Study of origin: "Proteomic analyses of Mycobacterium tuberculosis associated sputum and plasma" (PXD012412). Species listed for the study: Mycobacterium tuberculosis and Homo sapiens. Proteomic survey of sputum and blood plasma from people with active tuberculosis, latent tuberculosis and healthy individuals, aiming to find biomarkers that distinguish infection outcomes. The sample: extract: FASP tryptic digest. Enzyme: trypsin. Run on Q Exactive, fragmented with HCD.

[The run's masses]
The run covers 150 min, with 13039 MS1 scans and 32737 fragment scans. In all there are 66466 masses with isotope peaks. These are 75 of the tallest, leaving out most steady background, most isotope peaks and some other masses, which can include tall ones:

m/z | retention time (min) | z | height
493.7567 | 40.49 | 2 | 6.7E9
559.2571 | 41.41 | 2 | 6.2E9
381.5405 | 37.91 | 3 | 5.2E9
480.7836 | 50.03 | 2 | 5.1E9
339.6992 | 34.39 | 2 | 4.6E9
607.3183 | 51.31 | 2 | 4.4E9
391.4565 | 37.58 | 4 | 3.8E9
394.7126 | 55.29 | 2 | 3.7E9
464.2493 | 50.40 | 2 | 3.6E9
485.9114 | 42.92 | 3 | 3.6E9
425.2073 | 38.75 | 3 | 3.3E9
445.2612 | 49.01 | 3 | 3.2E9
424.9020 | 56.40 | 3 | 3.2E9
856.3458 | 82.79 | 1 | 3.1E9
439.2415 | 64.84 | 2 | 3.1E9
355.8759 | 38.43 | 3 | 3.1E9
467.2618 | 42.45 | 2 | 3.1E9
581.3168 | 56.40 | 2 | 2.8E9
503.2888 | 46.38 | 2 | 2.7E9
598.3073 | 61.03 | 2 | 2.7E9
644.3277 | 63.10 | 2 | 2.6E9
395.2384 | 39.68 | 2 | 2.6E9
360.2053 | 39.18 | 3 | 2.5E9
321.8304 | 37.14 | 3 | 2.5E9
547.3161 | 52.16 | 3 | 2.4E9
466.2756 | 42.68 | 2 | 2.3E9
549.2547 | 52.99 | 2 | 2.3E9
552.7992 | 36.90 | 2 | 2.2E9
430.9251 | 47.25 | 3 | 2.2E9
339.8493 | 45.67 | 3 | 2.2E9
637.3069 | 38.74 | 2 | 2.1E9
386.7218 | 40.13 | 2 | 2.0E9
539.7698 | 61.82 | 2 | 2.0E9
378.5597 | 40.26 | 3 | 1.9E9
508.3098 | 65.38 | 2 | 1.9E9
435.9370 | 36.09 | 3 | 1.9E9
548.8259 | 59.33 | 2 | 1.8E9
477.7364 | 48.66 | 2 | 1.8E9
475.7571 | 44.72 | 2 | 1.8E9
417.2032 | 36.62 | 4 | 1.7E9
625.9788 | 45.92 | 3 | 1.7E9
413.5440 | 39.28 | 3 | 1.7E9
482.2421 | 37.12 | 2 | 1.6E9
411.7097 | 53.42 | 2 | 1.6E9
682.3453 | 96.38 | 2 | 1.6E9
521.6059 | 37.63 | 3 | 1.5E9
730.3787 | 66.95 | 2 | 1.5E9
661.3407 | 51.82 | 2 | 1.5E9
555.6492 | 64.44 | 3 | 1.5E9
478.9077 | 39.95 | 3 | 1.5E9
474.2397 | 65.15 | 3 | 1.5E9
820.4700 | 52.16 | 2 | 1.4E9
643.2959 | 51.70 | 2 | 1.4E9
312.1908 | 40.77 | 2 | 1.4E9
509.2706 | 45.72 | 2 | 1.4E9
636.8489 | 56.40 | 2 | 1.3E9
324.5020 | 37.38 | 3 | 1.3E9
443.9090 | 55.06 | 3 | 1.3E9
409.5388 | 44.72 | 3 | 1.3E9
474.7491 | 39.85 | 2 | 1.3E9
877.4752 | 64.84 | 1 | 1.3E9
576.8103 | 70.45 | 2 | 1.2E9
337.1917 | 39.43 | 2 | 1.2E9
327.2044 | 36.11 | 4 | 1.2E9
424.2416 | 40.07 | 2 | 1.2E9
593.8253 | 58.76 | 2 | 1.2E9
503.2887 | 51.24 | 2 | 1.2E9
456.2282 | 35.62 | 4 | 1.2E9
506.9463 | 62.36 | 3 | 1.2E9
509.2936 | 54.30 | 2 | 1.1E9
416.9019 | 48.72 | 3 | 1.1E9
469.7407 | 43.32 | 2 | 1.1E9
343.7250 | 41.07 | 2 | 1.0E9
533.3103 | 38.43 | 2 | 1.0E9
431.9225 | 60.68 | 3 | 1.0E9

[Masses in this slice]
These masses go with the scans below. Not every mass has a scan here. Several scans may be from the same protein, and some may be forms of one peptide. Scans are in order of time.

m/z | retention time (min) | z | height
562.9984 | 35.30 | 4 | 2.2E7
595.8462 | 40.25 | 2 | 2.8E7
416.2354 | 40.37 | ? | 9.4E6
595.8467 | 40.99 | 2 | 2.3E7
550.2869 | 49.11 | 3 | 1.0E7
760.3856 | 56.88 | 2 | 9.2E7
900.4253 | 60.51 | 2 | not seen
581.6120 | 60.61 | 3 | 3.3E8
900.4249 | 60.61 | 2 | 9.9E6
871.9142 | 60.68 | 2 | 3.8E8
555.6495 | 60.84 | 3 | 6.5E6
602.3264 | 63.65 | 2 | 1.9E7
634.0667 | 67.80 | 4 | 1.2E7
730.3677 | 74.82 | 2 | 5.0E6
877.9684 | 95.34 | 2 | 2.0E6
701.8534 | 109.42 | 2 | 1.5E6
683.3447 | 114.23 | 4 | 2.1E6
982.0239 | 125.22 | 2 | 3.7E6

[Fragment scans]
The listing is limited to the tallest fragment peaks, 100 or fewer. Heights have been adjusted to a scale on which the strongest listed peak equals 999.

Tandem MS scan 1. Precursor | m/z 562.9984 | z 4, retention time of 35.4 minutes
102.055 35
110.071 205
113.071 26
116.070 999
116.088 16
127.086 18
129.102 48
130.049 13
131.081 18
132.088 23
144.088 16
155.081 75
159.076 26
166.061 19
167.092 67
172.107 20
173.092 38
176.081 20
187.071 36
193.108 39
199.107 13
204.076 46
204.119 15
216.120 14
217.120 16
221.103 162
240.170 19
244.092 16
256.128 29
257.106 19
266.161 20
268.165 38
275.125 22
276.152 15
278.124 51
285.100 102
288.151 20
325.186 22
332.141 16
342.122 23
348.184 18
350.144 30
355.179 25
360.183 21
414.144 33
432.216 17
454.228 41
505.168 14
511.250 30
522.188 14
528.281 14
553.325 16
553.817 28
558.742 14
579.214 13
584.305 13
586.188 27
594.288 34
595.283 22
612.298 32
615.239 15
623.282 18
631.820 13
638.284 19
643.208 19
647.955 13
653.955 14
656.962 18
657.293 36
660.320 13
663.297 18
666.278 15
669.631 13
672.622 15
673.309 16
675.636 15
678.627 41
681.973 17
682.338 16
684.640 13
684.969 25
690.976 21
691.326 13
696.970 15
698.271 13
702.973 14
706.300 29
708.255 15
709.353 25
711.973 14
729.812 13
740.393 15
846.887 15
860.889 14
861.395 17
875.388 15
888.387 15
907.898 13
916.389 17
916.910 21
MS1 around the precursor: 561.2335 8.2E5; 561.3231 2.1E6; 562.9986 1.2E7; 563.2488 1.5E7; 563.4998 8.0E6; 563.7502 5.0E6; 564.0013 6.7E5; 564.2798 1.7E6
Assigned peaks: immonium E (102.06), immonium H (110.07), y1 (116.07), int GP-CO (127.09), int GT-CO (131.08), int GP (155.08), int GT (159.08), int EG (187.07), y2-H2O (199.11), y2 (217.12), b2-CH4SO (221.10), int GEG (244.09), y3-H2O (256.13), a2 (257.11), int HK (266.16), int PGL (268.17), int HH (275.13), b2 (285.10), int PGLG (325.19), b3-CH4SO (350.14), b3 (414.14), int PGLGE (454.23), int PGLGEG (511.25), precursor-NH3++++ (558.74), b5 (586.19), y7-H2O (612.30), int PGH(cam)HH (623.28), b7-CH4SO (708.26), y8-H2O (709.35), b20+++ (711.97)
Best hit: M(ox)HEGDEGPGH(cam)HHKPGLGEGTP
P(correct): 0.10
Other possibilities: M(ox)HEGDEGPGHH(cam)HKPGLGEGTP (0.10); M(ox)HEGDEGPGHHH(cam)KPGLGEGTP (0.10); other (0.70)
The site of the modification is ambiguous.

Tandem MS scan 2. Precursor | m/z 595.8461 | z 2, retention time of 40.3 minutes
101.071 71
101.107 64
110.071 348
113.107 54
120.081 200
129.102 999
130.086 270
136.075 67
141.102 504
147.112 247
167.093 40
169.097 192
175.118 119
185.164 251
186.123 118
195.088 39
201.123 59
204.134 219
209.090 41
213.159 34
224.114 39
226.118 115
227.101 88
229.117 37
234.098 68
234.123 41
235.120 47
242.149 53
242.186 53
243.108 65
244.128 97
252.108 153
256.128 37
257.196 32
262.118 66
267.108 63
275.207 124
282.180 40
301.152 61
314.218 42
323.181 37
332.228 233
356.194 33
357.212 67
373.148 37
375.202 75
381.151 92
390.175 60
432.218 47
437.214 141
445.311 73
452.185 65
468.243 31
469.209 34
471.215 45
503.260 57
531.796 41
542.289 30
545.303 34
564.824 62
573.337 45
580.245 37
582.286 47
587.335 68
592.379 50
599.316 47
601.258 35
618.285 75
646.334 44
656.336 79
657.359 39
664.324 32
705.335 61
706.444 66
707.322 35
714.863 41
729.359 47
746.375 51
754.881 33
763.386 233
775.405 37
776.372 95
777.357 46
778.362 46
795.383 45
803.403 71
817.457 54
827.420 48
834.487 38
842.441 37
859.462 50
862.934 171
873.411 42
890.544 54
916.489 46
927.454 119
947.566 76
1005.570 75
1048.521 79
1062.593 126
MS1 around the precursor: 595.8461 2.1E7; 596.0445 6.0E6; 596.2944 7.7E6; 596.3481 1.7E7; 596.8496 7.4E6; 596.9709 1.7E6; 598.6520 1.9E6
Assigned peaks: immonium Q (101.07), a1 (101.11), immonium F (120.08), y1-H2O (129.10), y1-NH3 (130.09), y1 (147.11), b2-H2O (226.12), b2-NH3 (227.10), b2 (244.13), y2-H2O (314.22), y2 (332.23), int LQN (356.19), b3 (357.21), int NFL (375.20), int QNF (390.18), y3 (445.31), b4-NH3 (468.24), int DLQN (471.22), int LQNF (503.26), y8++ (531.80), b5-NH3 (582.29), precursor-NH3++ (587.34), y4 (592.38), b5 (599.32), b6-NH3 (729.36), b6 (746.38), y6-NH3 (817.46), y6 (834.49), b7-NH3 (842.44), b7 (859.46), y7 (947.57), y8 (1062.59)
Best hit: KDLQNFLK(cam)K
P(correct): 0.70
Other possibilities: other (0.30)

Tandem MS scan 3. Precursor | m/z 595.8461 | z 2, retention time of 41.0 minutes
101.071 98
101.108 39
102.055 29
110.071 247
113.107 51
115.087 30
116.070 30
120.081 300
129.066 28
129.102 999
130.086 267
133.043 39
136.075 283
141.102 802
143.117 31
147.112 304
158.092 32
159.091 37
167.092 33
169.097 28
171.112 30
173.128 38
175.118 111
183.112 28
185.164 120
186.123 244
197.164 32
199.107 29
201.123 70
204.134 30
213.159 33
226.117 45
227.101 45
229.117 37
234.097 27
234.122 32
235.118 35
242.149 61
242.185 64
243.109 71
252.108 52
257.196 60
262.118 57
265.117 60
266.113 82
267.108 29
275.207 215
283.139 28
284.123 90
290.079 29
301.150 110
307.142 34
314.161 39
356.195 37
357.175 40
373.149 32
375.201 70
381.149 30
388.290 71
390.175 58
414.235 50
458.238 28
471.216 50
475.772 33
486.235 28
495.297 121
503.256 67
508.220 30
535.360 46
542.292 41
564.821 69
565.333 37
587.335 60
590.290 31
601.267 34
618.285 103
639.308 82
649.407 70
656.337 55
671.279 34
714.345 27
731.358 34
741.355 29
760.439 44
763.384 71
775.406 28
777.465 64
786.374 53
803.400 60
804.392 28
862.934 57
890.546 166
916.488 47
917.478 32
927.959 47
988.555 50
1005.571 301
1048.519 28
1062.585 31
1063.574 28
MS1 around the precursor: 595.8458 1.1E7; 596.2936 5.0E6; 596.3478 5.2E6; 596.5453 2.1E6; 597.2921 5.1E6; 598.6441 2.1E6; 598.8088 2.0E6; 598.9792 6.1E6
Assigned peaks: immonium Q (101.07), immonium K (101.11), immonium F (120.08), y1-H2O (129.10), y1-NH3 (130.09), y1 (147.11), b1 (186.12), y2-H2O (257.20), y2 (275.21), b2-H2O (283.14), b2-NH3 (284.12), b2 (301.15), int LQN (356.20), int DLQ (357.18), int NFL (375.20), y3 (388.29), int QNF (390.18), b3 (414.24), int DLQN (471.22), y4 (535.36), b4 (542.29), precursor-NH3++ (587.34), b5-NH3 (639.31), y5 (649.41), b5 (656.34), y6-NH3 (760.44), a6 (775.41), y6 (777.47), b6-NH3 (786.37), b6 (803.40), y7 (890.55), b7 (916.49), y8-NH3 (988.56), y8 (1005.57)
Best hit: (cam)-KDLQNFLKK
P(correct): 0.50
Other possibilities: K(cam)DLQNFLKK (0.25); other (0.25)
The site of the modification is ambiguous.

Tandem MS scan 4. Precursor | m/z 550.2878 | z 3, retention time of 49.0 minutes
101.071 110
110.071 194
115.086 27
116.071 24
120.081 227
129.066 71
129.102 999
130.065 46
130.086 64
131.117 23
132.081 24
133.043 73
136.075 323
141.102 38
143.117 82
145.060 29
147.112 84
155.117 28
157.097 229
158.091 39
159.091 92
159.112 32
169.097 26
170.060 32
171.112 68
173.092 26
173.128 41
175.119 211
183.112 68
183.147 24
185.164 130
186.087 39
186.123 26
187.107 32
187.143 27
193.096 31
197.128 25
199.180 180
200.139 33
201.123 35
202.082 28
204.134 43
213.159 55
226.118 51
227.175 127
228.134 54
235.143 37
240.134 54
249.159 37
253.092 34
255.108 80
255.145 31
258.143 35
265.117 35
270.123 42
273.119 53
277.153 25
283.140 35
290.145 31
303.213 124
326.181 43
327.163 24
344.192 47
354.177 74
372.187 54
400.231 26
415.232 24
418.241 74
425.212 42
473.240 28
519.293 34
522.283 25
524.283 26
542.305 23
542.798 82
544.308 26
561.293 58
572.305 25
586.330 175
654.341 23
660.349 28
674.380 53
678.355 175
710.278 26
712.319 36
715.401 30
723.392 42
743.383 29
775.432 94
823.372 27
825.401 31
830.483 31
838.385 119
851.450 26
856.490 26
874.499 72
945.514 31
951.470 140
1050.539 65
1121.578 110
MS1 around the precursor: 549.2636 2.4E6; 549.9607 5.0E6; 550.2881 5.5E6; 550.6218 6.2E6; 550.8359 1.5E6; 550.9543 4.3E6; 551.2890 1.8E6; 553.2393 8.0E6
Assigned peaks: a2 (129.10), y1-NH3 (130.09), immonium C(cam) (133.04), immonium Y (136.08), y1 (147.11), b2 (157.10), int AGG (186.09), a3 (200.14), int GGS (202.08), b3 (228.13), int SVA-H2O (240.13), int SVA (258.14), int AGGS (273.12), y2 (303.21), y3-H2O (400.23), y3 (418.24), y9++ (561.29), y11++ (654.34), y5 (678.36), y6 (838.39), y7 (951.47), y8 (1050.54), y9 (1121.58)
Best hit: GVAGGSVAVLC(cam)PYN(deam)RK
P(correct): 0.99

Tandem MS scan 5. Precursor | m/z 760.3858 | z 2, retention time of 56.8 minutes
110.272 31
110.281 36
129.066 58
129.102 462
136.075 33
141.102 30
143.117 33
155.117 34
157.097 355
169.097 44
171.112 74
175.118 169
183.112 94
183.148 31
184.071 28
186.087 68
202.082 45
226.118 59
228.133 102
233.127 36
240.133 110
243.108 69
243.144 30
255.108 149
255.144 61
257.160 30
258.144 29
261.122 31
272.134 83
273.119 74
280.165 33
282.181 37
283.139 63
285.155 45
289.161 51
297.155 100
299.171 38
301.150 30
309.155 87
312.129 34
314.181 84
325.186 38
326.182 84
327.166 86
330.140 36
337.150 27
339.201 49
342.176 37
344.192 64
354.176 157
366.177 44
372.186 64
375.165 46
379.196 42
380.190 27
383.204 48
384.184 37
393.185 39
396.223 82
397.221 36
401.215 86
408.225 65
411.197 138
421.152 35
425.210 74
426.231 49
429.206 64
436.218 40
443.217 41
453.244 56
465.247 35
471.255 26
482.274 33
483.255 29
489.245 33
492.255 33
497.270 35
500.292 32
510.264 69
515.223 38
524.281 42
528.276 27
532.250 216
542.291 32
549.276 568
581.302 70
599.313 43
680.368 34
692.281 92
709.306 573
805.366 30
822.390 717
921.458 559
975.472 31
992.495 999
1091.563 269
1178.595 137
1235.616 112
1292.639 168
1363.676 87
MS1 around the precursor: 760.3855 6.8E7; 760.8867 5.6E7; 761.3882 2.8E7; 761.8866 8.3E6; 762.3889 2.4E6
Relative to scan 4, this peptide measures about 129.08 Da lighter. Recurring here: that scan's b2 and b3. Moved by the same mass: scan 4's y3 to 289.16 (y2 here), y5 to 549.28 (y4 here), y6 to 709.31 (y5 here), y7 to 822.39 (y6 here), y8 to 921.46 (y7 here).
Assigned peaks: int AG (129.07), a2 (129.10), immonium Y (136.08), int VA-CO (143.12), b2 (157.10), int VA (171.11), y1 (175.12), int GGS-H2O (184.07), int AGG (186.09), int GGS (202.08), b3 (228.13), int PY-CO (233.13), int SVA-H2O (240.13), a4 (257.16), int SVA (258.14), int PY (261.12), y2-NH3 (272.13), int AGGS (273.12), b4 (285.16), y2 (289.16), int GGSV (301.15), a5 (314.18), b5 (342.18), int PYN (375.17), a6 (401.22), b6-H2O (411.20), int C(cam)PY (421.15), b6 (429.21), b7-H2O (510.26), b7 (528.28), y4-NH3 (532.25), y4 (549.28), b8-H2O (581.30), b8 (599.31), b9-H2O (680.37), y5-NH3 (692.28), y5 (709.31), y6-NH3 (805.37), y6 (822.39), y7 (921.46), y8-NH3 (975.47), y8 (992.50), y9 (1091.56), y10 (1178.60), y11 (1235.62), y12 (1292.64), y13 (1363.68)
Best hit: GVAGGSVAVLC(cam)PYNR
P(correct): 0.99

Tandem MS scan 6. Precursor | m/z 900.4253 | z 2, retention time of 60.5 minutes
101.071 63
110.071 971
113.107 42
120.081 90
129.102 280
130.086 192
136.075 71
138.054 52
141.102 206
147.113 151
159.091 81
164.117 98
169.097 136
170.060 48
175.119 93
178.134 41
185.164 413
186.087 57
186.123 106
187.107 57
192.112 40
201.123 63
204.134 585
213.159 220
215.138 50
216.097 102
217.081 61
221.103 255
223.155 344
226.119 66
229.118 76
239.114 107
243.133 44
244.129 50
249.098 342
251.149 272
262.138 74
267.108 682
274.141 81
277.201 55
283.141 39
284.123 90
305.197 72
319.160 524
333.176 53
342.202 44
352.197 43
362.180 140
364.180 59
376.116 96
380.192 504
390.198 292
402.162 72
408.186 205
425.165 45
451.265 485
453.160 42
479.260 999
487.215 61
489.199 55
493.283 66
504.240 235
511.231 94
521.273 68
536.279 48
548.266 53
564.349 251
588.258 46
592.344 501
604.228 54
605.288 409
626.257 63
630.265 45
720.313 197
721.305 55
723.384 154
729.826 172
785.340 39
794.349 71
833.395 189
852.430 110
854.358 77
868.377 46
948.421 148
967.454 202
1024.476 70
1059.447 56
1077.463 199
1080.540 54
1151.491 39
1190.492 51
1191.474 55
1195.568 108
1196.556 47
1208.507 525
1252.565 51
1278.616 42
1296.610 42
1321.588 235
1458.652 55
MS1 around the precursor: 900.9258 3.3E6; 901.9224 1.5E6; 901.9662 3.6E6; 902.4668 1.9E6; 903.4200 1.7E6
Assigned peaks: immonium H (110.07), y1-H2O (129.10), y1-NH3 (130.09), y1 (147.11), a2 (185.16), int NA (186.09), int DL-CO (201.12), b2 (213.16), int IE-CO (215.14), int TN (216.10), int DT (217.08), int HI-CO (223.16), int DL (229.12), int EH-CO (239.11), int IE (243.13), int EH-H2O (249.10), int HI (251.15), int EH (267.11), y2 (319.16), b3 (342.20), int IEH-H2O (362.18), int MED (376.12), int IEH (380.19), y3 (390.20), int DTNA (402.16), a4 (451.27), b4 (479.26), y4-NH3 (487.22), int IMED (489.20), y4 (504.24), int EHIM (511.23), a5 (564.35), y5-NH3 (588.26), b5 (592.34), y5 (605.29), y6 (720.31), b6 (723.38), y12++ (729.83), y13-H2O++ (785.34), y13++ (794.35), y7 (833.40), b7 (852.43), y8 (948.42), b8 (967.45), y9-H2O (1059.45), y9 (1077.46), b9 (1080.54), y10-H2O (1190.49), y10-NH3 (1191.47), b10 (1195.57), y10 (1208.51), b11 (1296.61), y11 (1321.59), y12 (1458.65)
Best hit: VIEHIMEDLDTNAD(cam)K
P(correct): 0.65
Other possibilities: VIEHIMEDLDTNADK(cam) (0.05); other (0.30)
The site of the modification is ambiguous.

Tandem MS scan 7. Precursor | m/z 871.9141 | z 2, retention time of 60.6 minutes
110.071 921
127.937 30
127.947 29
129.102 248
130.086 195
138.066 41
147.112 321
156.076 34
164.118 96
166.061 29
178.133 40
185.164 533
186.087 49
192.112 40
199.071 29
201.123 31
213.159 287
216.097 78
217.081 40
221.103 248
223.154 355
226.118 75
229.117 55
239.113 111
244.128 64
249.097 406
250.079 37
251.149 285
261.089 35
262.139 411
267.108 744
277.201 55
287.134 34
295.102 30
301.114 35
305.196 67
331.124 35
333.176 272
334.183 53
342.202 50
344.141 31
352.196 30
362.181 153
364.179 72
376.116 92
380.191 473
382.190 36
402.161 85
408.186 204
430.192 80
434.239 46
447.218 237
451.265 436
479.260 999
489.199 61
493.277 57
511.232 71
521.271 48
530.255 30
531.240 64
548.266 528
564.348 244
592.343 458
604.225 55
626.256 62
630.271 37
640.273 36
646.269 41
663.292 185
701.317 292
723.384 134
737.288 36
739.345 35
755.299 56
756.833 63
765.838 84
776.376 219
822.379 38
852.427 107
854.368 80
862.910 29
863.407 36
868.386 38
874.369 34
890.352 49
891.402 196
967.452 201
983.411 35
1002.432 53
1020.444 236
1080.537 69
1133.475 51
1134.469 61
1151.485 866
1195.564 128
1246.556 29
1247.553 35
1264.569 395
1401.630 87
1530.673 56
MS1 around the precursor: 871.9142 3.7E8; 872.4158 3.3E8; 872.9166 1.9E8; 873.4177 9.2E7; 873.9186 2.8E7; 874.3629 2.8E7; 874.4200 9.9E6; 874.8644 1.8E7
Assigned peaks: immonium H (110.07), y1-H2O (129.10), y1-NH3 (130.09), y1 (147.11), a2 (185.16), int NA (186.09), int DT-H2O (199.07), int DL-CO (201.12), b2 (213.16), int TN (216.10), int DT (217.08), int HI-CO (223.15), int DL (229.12), int EH-CO (239.11), y2-H2O (244.13), int EH-H2O (249.10), int HI (251.15), int ME (261.09), y2 (262.14), int EH (267.11), int TNA (287.13), int NAD (301.11), int DTN (331.12), y3 (333.18), b3 (342.20), int DLD (344.14), int IEH-H2O (362.18), int MED (376.12), int IEH (380.19), int HIM (382.19), int DTNA (402.16), y4-NH3 (430.19), y4 (447.22), a4 (451.27), b4 (479.26), int IMED (489.20), int IEHI (493.28), int EHIM (511.23), y5-H2O (530.26), y5-NH3 (531.24), y5 (548.27), a5 (564.35), b5 (592.34), y6-NH3 (646.27), y6 (663.29), y12++ (701.32), b6 (723.38), y13-H2O++ (756.83), y13++ (765.84), y7 (776.38), y14++ (822.38), b7 (852.43), precursor-H2O++ (862.91), precursor-NH3++ (863.41), y8-NH3 (874.37), y8 (891.40), b8 (967.45), y9-H2O (1002.43), y9 (1020.44), b9 (1080.54), y10-H2O (1133.48), y10-H2O isotope (1134.47), y10 (1151.49), b10 (1195.56), y11-H2O (1246.56), y11-NH3 (1247.55), y11 (1264.57), y12 (1401.63), y13 (1530.67)
Best hit: VIEHIMEDLDTNADK
P(correct): 0.99

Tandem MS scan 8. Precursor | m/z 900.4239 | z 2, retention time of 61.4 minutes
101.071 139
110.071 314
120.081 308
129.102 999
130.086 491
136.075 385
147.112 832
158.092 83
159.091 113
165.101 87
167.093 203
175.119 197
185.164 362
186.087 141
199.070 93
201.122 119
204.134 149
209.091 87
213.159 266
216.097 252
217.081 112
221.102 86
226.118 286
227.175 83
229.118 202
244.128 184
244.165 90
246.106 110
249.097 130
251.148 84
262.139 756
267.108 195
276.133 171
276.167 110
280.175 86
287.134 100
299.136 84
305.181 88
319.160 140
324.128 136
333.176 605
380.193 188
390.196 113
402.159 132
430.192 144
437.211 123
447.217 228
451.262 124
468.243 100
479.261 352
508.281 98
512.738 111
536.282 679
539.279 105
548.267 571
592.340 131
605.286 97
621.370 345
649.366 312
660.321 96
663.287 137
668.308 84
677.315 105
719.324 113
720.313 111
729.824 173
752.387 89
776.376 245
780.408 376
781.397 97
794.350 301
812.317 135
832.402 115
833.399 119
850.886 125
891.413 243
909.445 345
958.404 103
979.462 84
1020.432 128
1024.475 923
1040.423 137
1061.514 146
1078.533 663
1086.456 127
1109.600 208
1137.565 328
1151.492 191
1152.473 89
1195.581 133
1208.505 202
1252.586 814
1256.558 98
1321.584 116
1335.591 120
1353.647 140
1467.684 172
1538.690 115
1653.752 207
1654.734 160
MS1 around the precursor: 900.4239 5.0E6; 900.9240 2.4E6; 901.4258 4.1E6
Assigned peaks: none
Best hit: no confident match

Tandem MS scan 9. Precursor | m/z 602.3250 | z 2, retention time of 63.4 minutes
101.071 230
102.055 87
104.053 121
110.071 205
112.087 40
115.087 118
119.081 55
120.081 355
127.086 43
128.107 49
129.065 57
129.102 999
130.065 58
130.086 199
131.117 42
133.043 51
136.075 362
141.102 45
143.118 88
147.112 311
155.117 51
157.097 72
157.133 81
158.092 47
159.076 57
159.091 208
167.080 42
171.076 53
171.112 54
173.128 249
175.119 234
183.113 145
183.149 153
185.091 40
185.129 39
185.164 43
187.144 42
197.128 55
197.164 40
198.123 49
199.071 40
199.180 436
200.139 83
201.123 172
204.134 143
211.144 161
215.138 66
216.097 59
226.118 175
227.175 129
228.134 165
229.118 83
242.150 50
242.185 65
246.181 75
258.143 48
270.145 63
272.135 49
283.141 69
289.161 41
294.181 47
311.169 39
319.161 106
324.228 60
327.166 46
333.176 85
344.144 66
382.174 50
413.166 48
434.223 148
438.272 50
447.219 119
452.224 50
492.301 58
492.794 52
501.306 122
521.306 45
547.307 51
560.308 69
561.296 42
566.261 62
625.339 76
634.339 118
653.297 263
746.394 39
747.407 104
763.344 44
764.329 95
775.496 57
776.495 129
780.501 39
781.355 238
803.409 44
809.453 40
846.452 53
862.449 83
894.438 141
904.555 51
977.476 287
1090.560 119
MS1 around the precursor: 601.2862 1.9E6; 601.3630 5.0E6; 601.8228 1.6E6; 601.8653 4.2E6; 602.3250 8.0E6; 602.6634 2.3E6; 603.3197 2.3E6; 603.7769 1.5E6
Assigned peaks: immonium E (102.06), y1-H2O (129.10), y1-NH3 (130.09), y1 (147.11), a2 (199.18), b2 (227.18), y2-H2O (258.14), y3 (333.18), y4 (434.22), y5 (547.31), y6 (634.34), y8 (862.45), y9 (977.48), y10 (1090.56)
Best hit: ILDDLSLTGEK
P(correct): 0.99

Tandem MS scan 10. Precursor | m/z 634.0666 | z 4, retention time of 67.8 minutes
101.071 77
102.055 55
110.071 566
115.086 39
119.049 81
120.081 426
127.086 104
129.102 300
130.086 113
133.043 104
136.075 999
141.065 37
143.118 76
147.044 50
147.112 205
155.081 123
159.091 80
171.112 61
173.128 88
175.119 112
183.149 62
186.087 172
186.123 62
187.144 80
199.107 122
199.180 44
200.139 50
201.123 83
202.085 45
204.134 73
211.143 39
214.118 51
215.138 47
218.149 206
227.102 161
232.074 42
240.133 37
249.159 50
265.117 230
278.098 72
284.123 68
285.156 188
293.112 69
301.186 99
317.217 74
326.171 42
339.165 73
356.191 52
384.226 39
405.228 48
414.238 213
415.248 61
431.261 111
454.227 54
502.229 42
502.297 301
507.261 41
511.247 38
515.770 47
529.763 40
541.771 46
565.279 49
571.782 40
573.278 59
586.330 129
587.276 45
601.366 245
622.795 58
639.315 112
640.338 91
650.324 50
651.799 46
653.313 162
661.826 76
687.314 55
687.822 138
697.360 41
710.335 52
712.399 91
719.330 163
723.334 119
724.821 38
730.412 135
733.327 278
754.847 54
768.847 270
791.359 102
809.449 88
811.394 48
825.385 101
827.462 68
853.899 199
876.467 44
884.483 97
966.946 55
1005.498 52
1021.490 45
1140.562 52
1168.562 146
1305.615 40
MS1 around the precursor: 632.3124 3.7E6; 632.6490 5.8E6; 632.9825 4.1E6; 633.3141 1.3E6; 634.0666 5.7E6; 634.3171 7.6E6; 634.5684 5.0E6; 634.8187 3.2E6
Assigned peaks: immonium E (102.06), immonium H (110.07), immonium F (120.08), int GP-CO (127.09), y1-H2O (129.10), y1-NH3 (130.09), immonium C(cam) (133.04), immonium Y (136.08), int LG-CO (143.12), y1 (147.11), int GP (155.08), int LG (171.11), int AN (186.09), int NV-CO (186.12), int PE-CO (199.11), y2-H2O (200.14), y2-NH3 (201.12), int NV (214.12), y2 (218.15), int PE (227.10), int C(cam)A (232.07), a2 (265.12), int GPE (284.12), int VAN (285.16), b2 (293.11), y6++ (301.19), y3 (317.22), int PEV (326.17), b5++ (339.17), int ANVA (356.19), int VANV (384.23), y8-H2O++ (405.23), y8++ (414.24), y4 (431.26), y5 (502.30), b9++ (511.25), y6 (601.37), b11++ (653.31), y7-H2O (712.40), b12-NH3++ (724.82), y7 (730.41), b12++ (733.33), b13++ (768.85), y8-H2O (809.45), b14++ (825.39), y8 (827.46), b15++ (853.90), y9 (884.48), b17++ (966.95), b9 (1021.49), a10 (1140.56), b10 (1168.56), b11 (1305.62)
Best hit: YEDLRGSVTFHC(cam)ALGPEVANVAK
P(correct): 0.99

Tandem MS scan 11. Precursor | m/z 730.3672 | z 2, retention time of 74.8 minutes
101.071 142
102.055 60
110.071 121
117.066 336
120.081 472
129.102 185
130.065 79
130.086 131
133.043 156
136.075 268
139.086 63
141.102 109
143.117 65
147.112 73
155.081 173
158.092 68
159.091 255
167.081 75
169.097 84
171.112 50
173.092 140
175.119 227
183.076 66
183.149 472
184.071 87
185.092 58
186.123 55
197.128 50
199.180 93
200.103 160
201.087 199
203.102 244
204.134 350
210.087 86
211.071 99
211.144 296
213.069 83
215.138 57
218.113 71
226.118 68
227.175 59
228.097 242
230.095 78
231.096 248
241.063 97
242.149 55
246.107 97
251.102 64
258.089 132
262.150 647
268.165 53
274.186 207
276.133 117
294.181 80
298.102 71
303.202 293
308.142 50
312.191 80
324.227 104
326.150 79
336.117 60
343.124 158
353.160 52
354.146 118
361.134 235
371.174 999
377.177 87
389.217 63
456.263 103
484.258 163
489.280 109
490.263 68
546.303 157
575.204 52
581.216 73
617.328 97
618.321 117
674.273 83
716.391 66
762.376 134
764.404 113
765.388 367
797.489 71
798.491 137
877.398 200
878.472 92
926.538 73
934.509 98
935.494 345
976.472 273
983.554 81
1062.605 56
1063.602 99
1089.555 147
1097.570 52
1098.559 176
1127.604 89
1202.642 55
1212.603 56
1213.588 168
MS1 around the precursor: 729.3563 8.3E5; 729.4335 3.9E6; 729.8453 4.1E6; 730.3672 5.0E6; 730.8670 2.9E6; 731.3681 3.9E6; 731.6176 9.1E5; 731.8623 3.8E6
Assigned peaks: none
Best hit: not identified

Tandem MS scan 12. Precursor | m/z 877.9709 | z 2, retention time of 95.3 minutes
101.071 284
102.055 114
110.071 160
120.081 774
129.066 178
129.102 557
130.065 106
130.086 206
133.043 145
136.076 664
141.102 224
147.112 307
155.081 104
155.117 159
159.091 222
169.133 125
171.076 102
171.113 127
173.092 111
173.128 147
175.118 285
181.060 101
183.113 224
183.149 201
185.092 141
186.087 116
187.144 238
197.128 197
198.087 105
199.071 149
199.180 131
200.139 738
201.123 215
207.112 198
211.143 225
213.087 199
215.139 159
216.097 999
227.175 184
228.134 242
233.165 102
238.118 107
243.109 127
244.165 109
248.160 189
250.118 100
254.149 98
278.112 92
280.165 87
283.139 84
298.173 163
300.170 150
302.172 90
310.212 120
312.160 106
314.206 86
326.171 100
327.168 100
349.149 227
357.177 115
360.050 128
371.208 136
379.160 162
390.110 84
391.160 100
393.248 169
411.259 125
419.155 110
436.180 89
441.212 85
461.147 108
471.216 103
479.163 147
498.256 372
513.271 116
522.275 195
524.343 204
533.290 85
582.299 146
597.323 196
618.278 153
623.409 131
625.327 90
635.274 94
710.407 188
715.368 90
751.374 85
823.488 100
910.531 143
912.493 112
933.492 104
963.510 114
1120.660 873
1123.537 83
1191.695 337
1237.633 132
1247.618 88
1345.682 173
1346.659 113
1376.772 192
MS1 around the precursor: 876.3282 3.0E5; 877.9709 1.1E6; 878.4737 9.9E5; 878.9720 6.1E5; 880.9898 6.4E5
Assigned peaks: immonium Q (101.07), y1-H2O (129.10), y1-NH3 (130.09), immonium Y (136.08), y1 (147.11), b2-H2O (198.09), b2-NH3 (199.07), b2 (216.10), y2 (248.16), int PLS-H2O (280.17), int PLS (298.17), int LSL (314.21), int YGQ (349.15), b3 (379.16), int PLSL (411.26), b4-NH3 (419.16), b4 (436.18), y4 (498.26), int PLSLL (524.34), y5 (597.32), int PLSLLV (623.41), b6 (635.27), y6 (710.41), y7 (823.49), y8 (910.53), y10 (1120.66), y11 (1191.70), y13 (1376.77)
Best hit: TNYGQAPLSLLVSYTK
P(correct): 0.99

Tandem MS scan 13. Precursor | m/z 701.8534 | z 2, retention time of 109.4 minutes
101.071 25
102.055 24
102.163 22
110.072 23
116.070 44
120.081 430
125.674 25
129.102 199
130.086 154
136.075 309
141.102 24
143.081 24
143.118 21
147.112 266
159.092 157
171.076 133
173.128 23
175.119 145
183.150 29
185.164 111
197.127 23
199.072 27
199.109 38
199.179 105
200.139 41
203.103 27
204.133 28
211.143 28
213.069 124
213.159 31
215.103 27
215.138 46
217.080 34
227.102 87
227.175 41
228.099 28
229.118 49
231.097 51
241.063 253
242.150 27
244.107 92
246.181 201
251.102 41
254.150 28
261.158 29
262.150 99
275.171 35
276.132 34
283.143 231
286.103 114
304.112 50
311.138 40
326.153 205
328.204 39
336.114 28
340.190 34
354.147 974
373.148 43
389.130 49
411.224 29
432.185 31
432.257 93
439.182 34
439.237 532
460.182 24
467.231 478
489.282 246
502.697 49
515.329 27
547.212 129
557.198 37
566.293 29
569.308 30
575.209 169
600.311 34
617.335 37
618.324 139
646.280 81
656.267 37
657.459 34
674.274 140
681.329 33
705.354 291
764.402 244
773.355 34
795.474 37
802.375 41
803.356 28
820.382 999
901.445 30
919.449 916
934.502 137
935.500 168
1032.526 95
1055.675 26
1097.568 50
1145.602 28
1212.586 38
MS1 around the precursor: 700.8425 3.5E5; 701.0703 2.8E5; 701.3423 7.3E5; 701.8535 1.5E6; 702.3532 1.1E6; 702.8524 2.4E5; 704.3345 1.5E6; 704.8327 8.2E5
Assigned peaks: immonium E (102.06), y1-H2O (129.10), y1-NH3 (130.09), y1 (147.11), immonium W (159.09), y2 (246.18), int EGW (373.15), int DSEG (389.13), y3 (432.26), int SEGW (460.18), y4 (489.28), y5-H2O (600.31), y5 (618.32), y6 (705.35), y7-H2O (802.38), y7-NH3 (803.36), y7 (820.38), y8-H2O (901.45), y8 (919.45), y9 (1032.53), y10 (1145.60)
Best hit: C(cam)PLLVDSEGWVK
P(correct): 0.99
Probably co-isolated: STDYGIFQINSR (2+), giving y1 (175.12), y2 (262.15), b3 (304.11), y5 (617.34), y6 (764.40), y8 (934.50), y9 (1097.57)

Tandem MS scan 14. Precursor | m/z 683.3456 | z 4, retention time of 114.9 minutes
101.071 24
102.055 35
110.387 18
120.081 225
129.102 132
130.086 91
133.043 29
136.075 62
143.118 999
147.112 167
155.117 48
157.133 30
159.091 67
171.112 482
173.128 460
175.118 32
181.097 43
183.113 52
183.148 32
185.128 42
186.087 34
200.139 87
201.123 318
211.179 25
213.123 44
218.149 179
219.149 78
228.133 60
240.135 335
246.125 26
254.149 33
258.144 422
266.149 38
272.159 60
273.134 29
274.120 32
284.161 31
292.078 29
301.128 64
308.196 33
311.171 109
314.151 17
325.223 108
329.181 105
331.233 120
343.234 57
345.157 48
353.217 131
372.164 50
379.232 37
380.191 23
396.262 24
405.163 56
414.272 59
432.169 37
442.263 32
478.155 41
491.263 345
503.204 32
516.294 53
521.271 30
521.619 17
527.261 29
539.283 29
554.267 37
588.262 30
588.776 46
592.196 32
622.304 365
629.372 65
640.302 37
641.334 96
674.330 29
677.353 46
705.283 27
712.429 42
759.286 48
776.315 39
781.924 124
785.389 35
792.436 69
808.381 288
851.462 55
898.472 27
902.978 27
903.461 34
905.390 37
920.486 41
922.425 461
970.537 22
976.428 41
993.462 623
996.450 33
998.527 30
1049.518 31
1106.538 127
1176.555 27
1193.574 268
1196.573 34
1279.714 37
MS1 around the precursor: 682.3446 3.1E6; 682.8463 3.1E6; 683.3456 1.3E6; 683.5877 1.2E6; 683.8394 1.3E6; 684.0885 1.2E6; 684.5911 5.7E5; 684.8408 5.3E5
Assigned peaks: none
Best hit: no peptide assigned

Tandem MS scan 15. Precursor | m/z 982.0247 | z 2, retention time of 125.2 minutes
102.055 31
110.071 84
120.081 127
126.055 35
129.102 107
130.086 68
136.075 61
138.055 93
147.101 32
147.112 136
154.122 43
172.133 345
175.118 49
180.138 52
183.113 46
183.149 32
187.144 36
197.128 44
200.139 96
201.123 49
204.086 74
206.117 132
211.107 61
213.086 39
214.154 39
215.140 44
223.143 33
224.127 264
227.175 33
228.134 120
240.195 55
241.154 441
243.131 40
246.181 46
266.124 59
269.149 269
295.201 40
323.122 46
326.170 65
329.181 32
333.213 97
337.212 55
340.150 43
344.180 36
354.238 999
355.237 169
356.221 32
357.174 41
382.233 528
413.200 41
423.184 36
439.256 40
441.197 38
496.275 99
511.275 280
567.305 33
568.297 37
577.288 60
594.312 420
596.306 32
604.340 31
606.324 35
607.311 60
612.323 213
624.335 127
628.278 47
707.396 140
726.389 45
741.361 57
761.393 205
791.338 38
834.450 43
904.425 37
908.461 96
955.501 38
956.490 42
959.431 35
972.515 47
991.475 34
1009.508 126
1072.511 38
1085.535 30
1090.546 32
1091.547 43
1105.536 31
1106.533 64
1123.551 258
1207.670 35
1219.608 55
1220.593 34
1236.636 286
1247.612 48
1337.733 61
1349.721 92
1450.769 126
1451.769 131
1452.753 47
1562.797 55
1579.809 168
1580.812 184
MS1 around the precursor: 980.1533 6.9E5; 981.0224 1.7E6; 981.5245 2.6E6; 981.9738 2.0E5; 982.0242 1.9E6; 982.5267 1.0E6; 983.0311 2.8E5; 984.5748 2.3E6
Assigned peaks: immonium E (102.06), immonium H (110.07), immonium F (120.08), y1-H2O (129.10), y1-NH3 (130.09), immonium Y (136.08), y1 (147.11), y2 (246.18), int IET-H2O (326.17), int INT (329.18), y3 (333.21), int IET (344.18), int NIE (357.17), y4 (496.28), y5-H2O (606.32), y5-NH3 (607.31), y5 (624.34), y6 (761.39), y7 (908.46), y8 (1009.51), y9-H2O (1105.54), y9-NH3 (1106.53), y9 (1123.55), y10-NH3 (1219.61), y10 (1236.64), y11 (1349.72), y12 (1450.77), y12 isotope (1451.77), y13 (1579.81), y13 isotope (1580.81)
Best hit: RNIETIINTFHQYSVK
P(correct): 0.99

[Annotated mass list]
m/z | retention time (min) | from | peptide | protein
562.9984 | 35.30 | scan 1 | M(ox)HEGDEGPGH(cam)HHKPGLGEGTP (only a guess) | S100A9, if the peptide is right
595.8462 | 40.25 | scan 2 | KDLQNFLK(cam)K (uncertain) | S100A9, if the peptide is right
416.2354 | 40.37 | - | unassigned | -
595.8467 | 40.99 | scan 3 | (cam)-KDLQNFLKK (uncertain) | S100A9, if the peptide is right
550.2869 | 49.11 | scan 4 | GVAGGSVAVLC(cam)PYN(deam)RK | PIGR
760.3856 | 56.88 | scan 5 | GVAGGSVAVLC(cam)PYNR | PIGR
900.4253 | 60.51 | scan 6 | VIEHIMEDLDTNAD(cam)K (uncertain) | S100A9, if the peptide is right
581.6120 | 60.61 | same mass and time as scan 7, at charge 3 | VIEHIMEDLDTNADK | S100A9
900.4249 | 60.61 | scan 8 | unassigned | -
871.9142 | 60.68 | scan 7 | VIEHIMEDLDTNADK | S100A9
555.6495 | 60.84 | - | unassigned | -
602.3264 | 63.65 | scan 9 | ILDDLSLTGEK | DYSF
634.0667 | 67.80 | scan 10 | YEDLRGSVTFHC(cam)ALGPEVANVAK | PIGR
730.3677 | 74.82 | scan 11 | unassigned | -
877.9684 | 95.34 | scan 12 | TNYGQAPLSLLVSYTK | GC
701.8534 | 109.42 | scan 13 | C(cam)PLLVDSEGWVK | PIGR
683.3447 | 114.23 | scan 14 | unassigned | -
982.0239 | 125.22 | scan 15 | RNIETIINTFHQYSVK | S100A9

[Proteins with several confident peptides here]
- Scans 4, 5, 10 and 13: 4 peptides of Polymeric immunoglobulin receptor (PIGR, P01833). These scans cover residues 246-268, 361-376 and 395-406 of its 764 residues.
- Scans 7 and 15: 2 peptides of Protein S100-A9 (S100A9, P06702). These scans cover residues 10-25 and 58-72 of its 114 residues. Scans 1, 2, 3 and 6 may belong here too.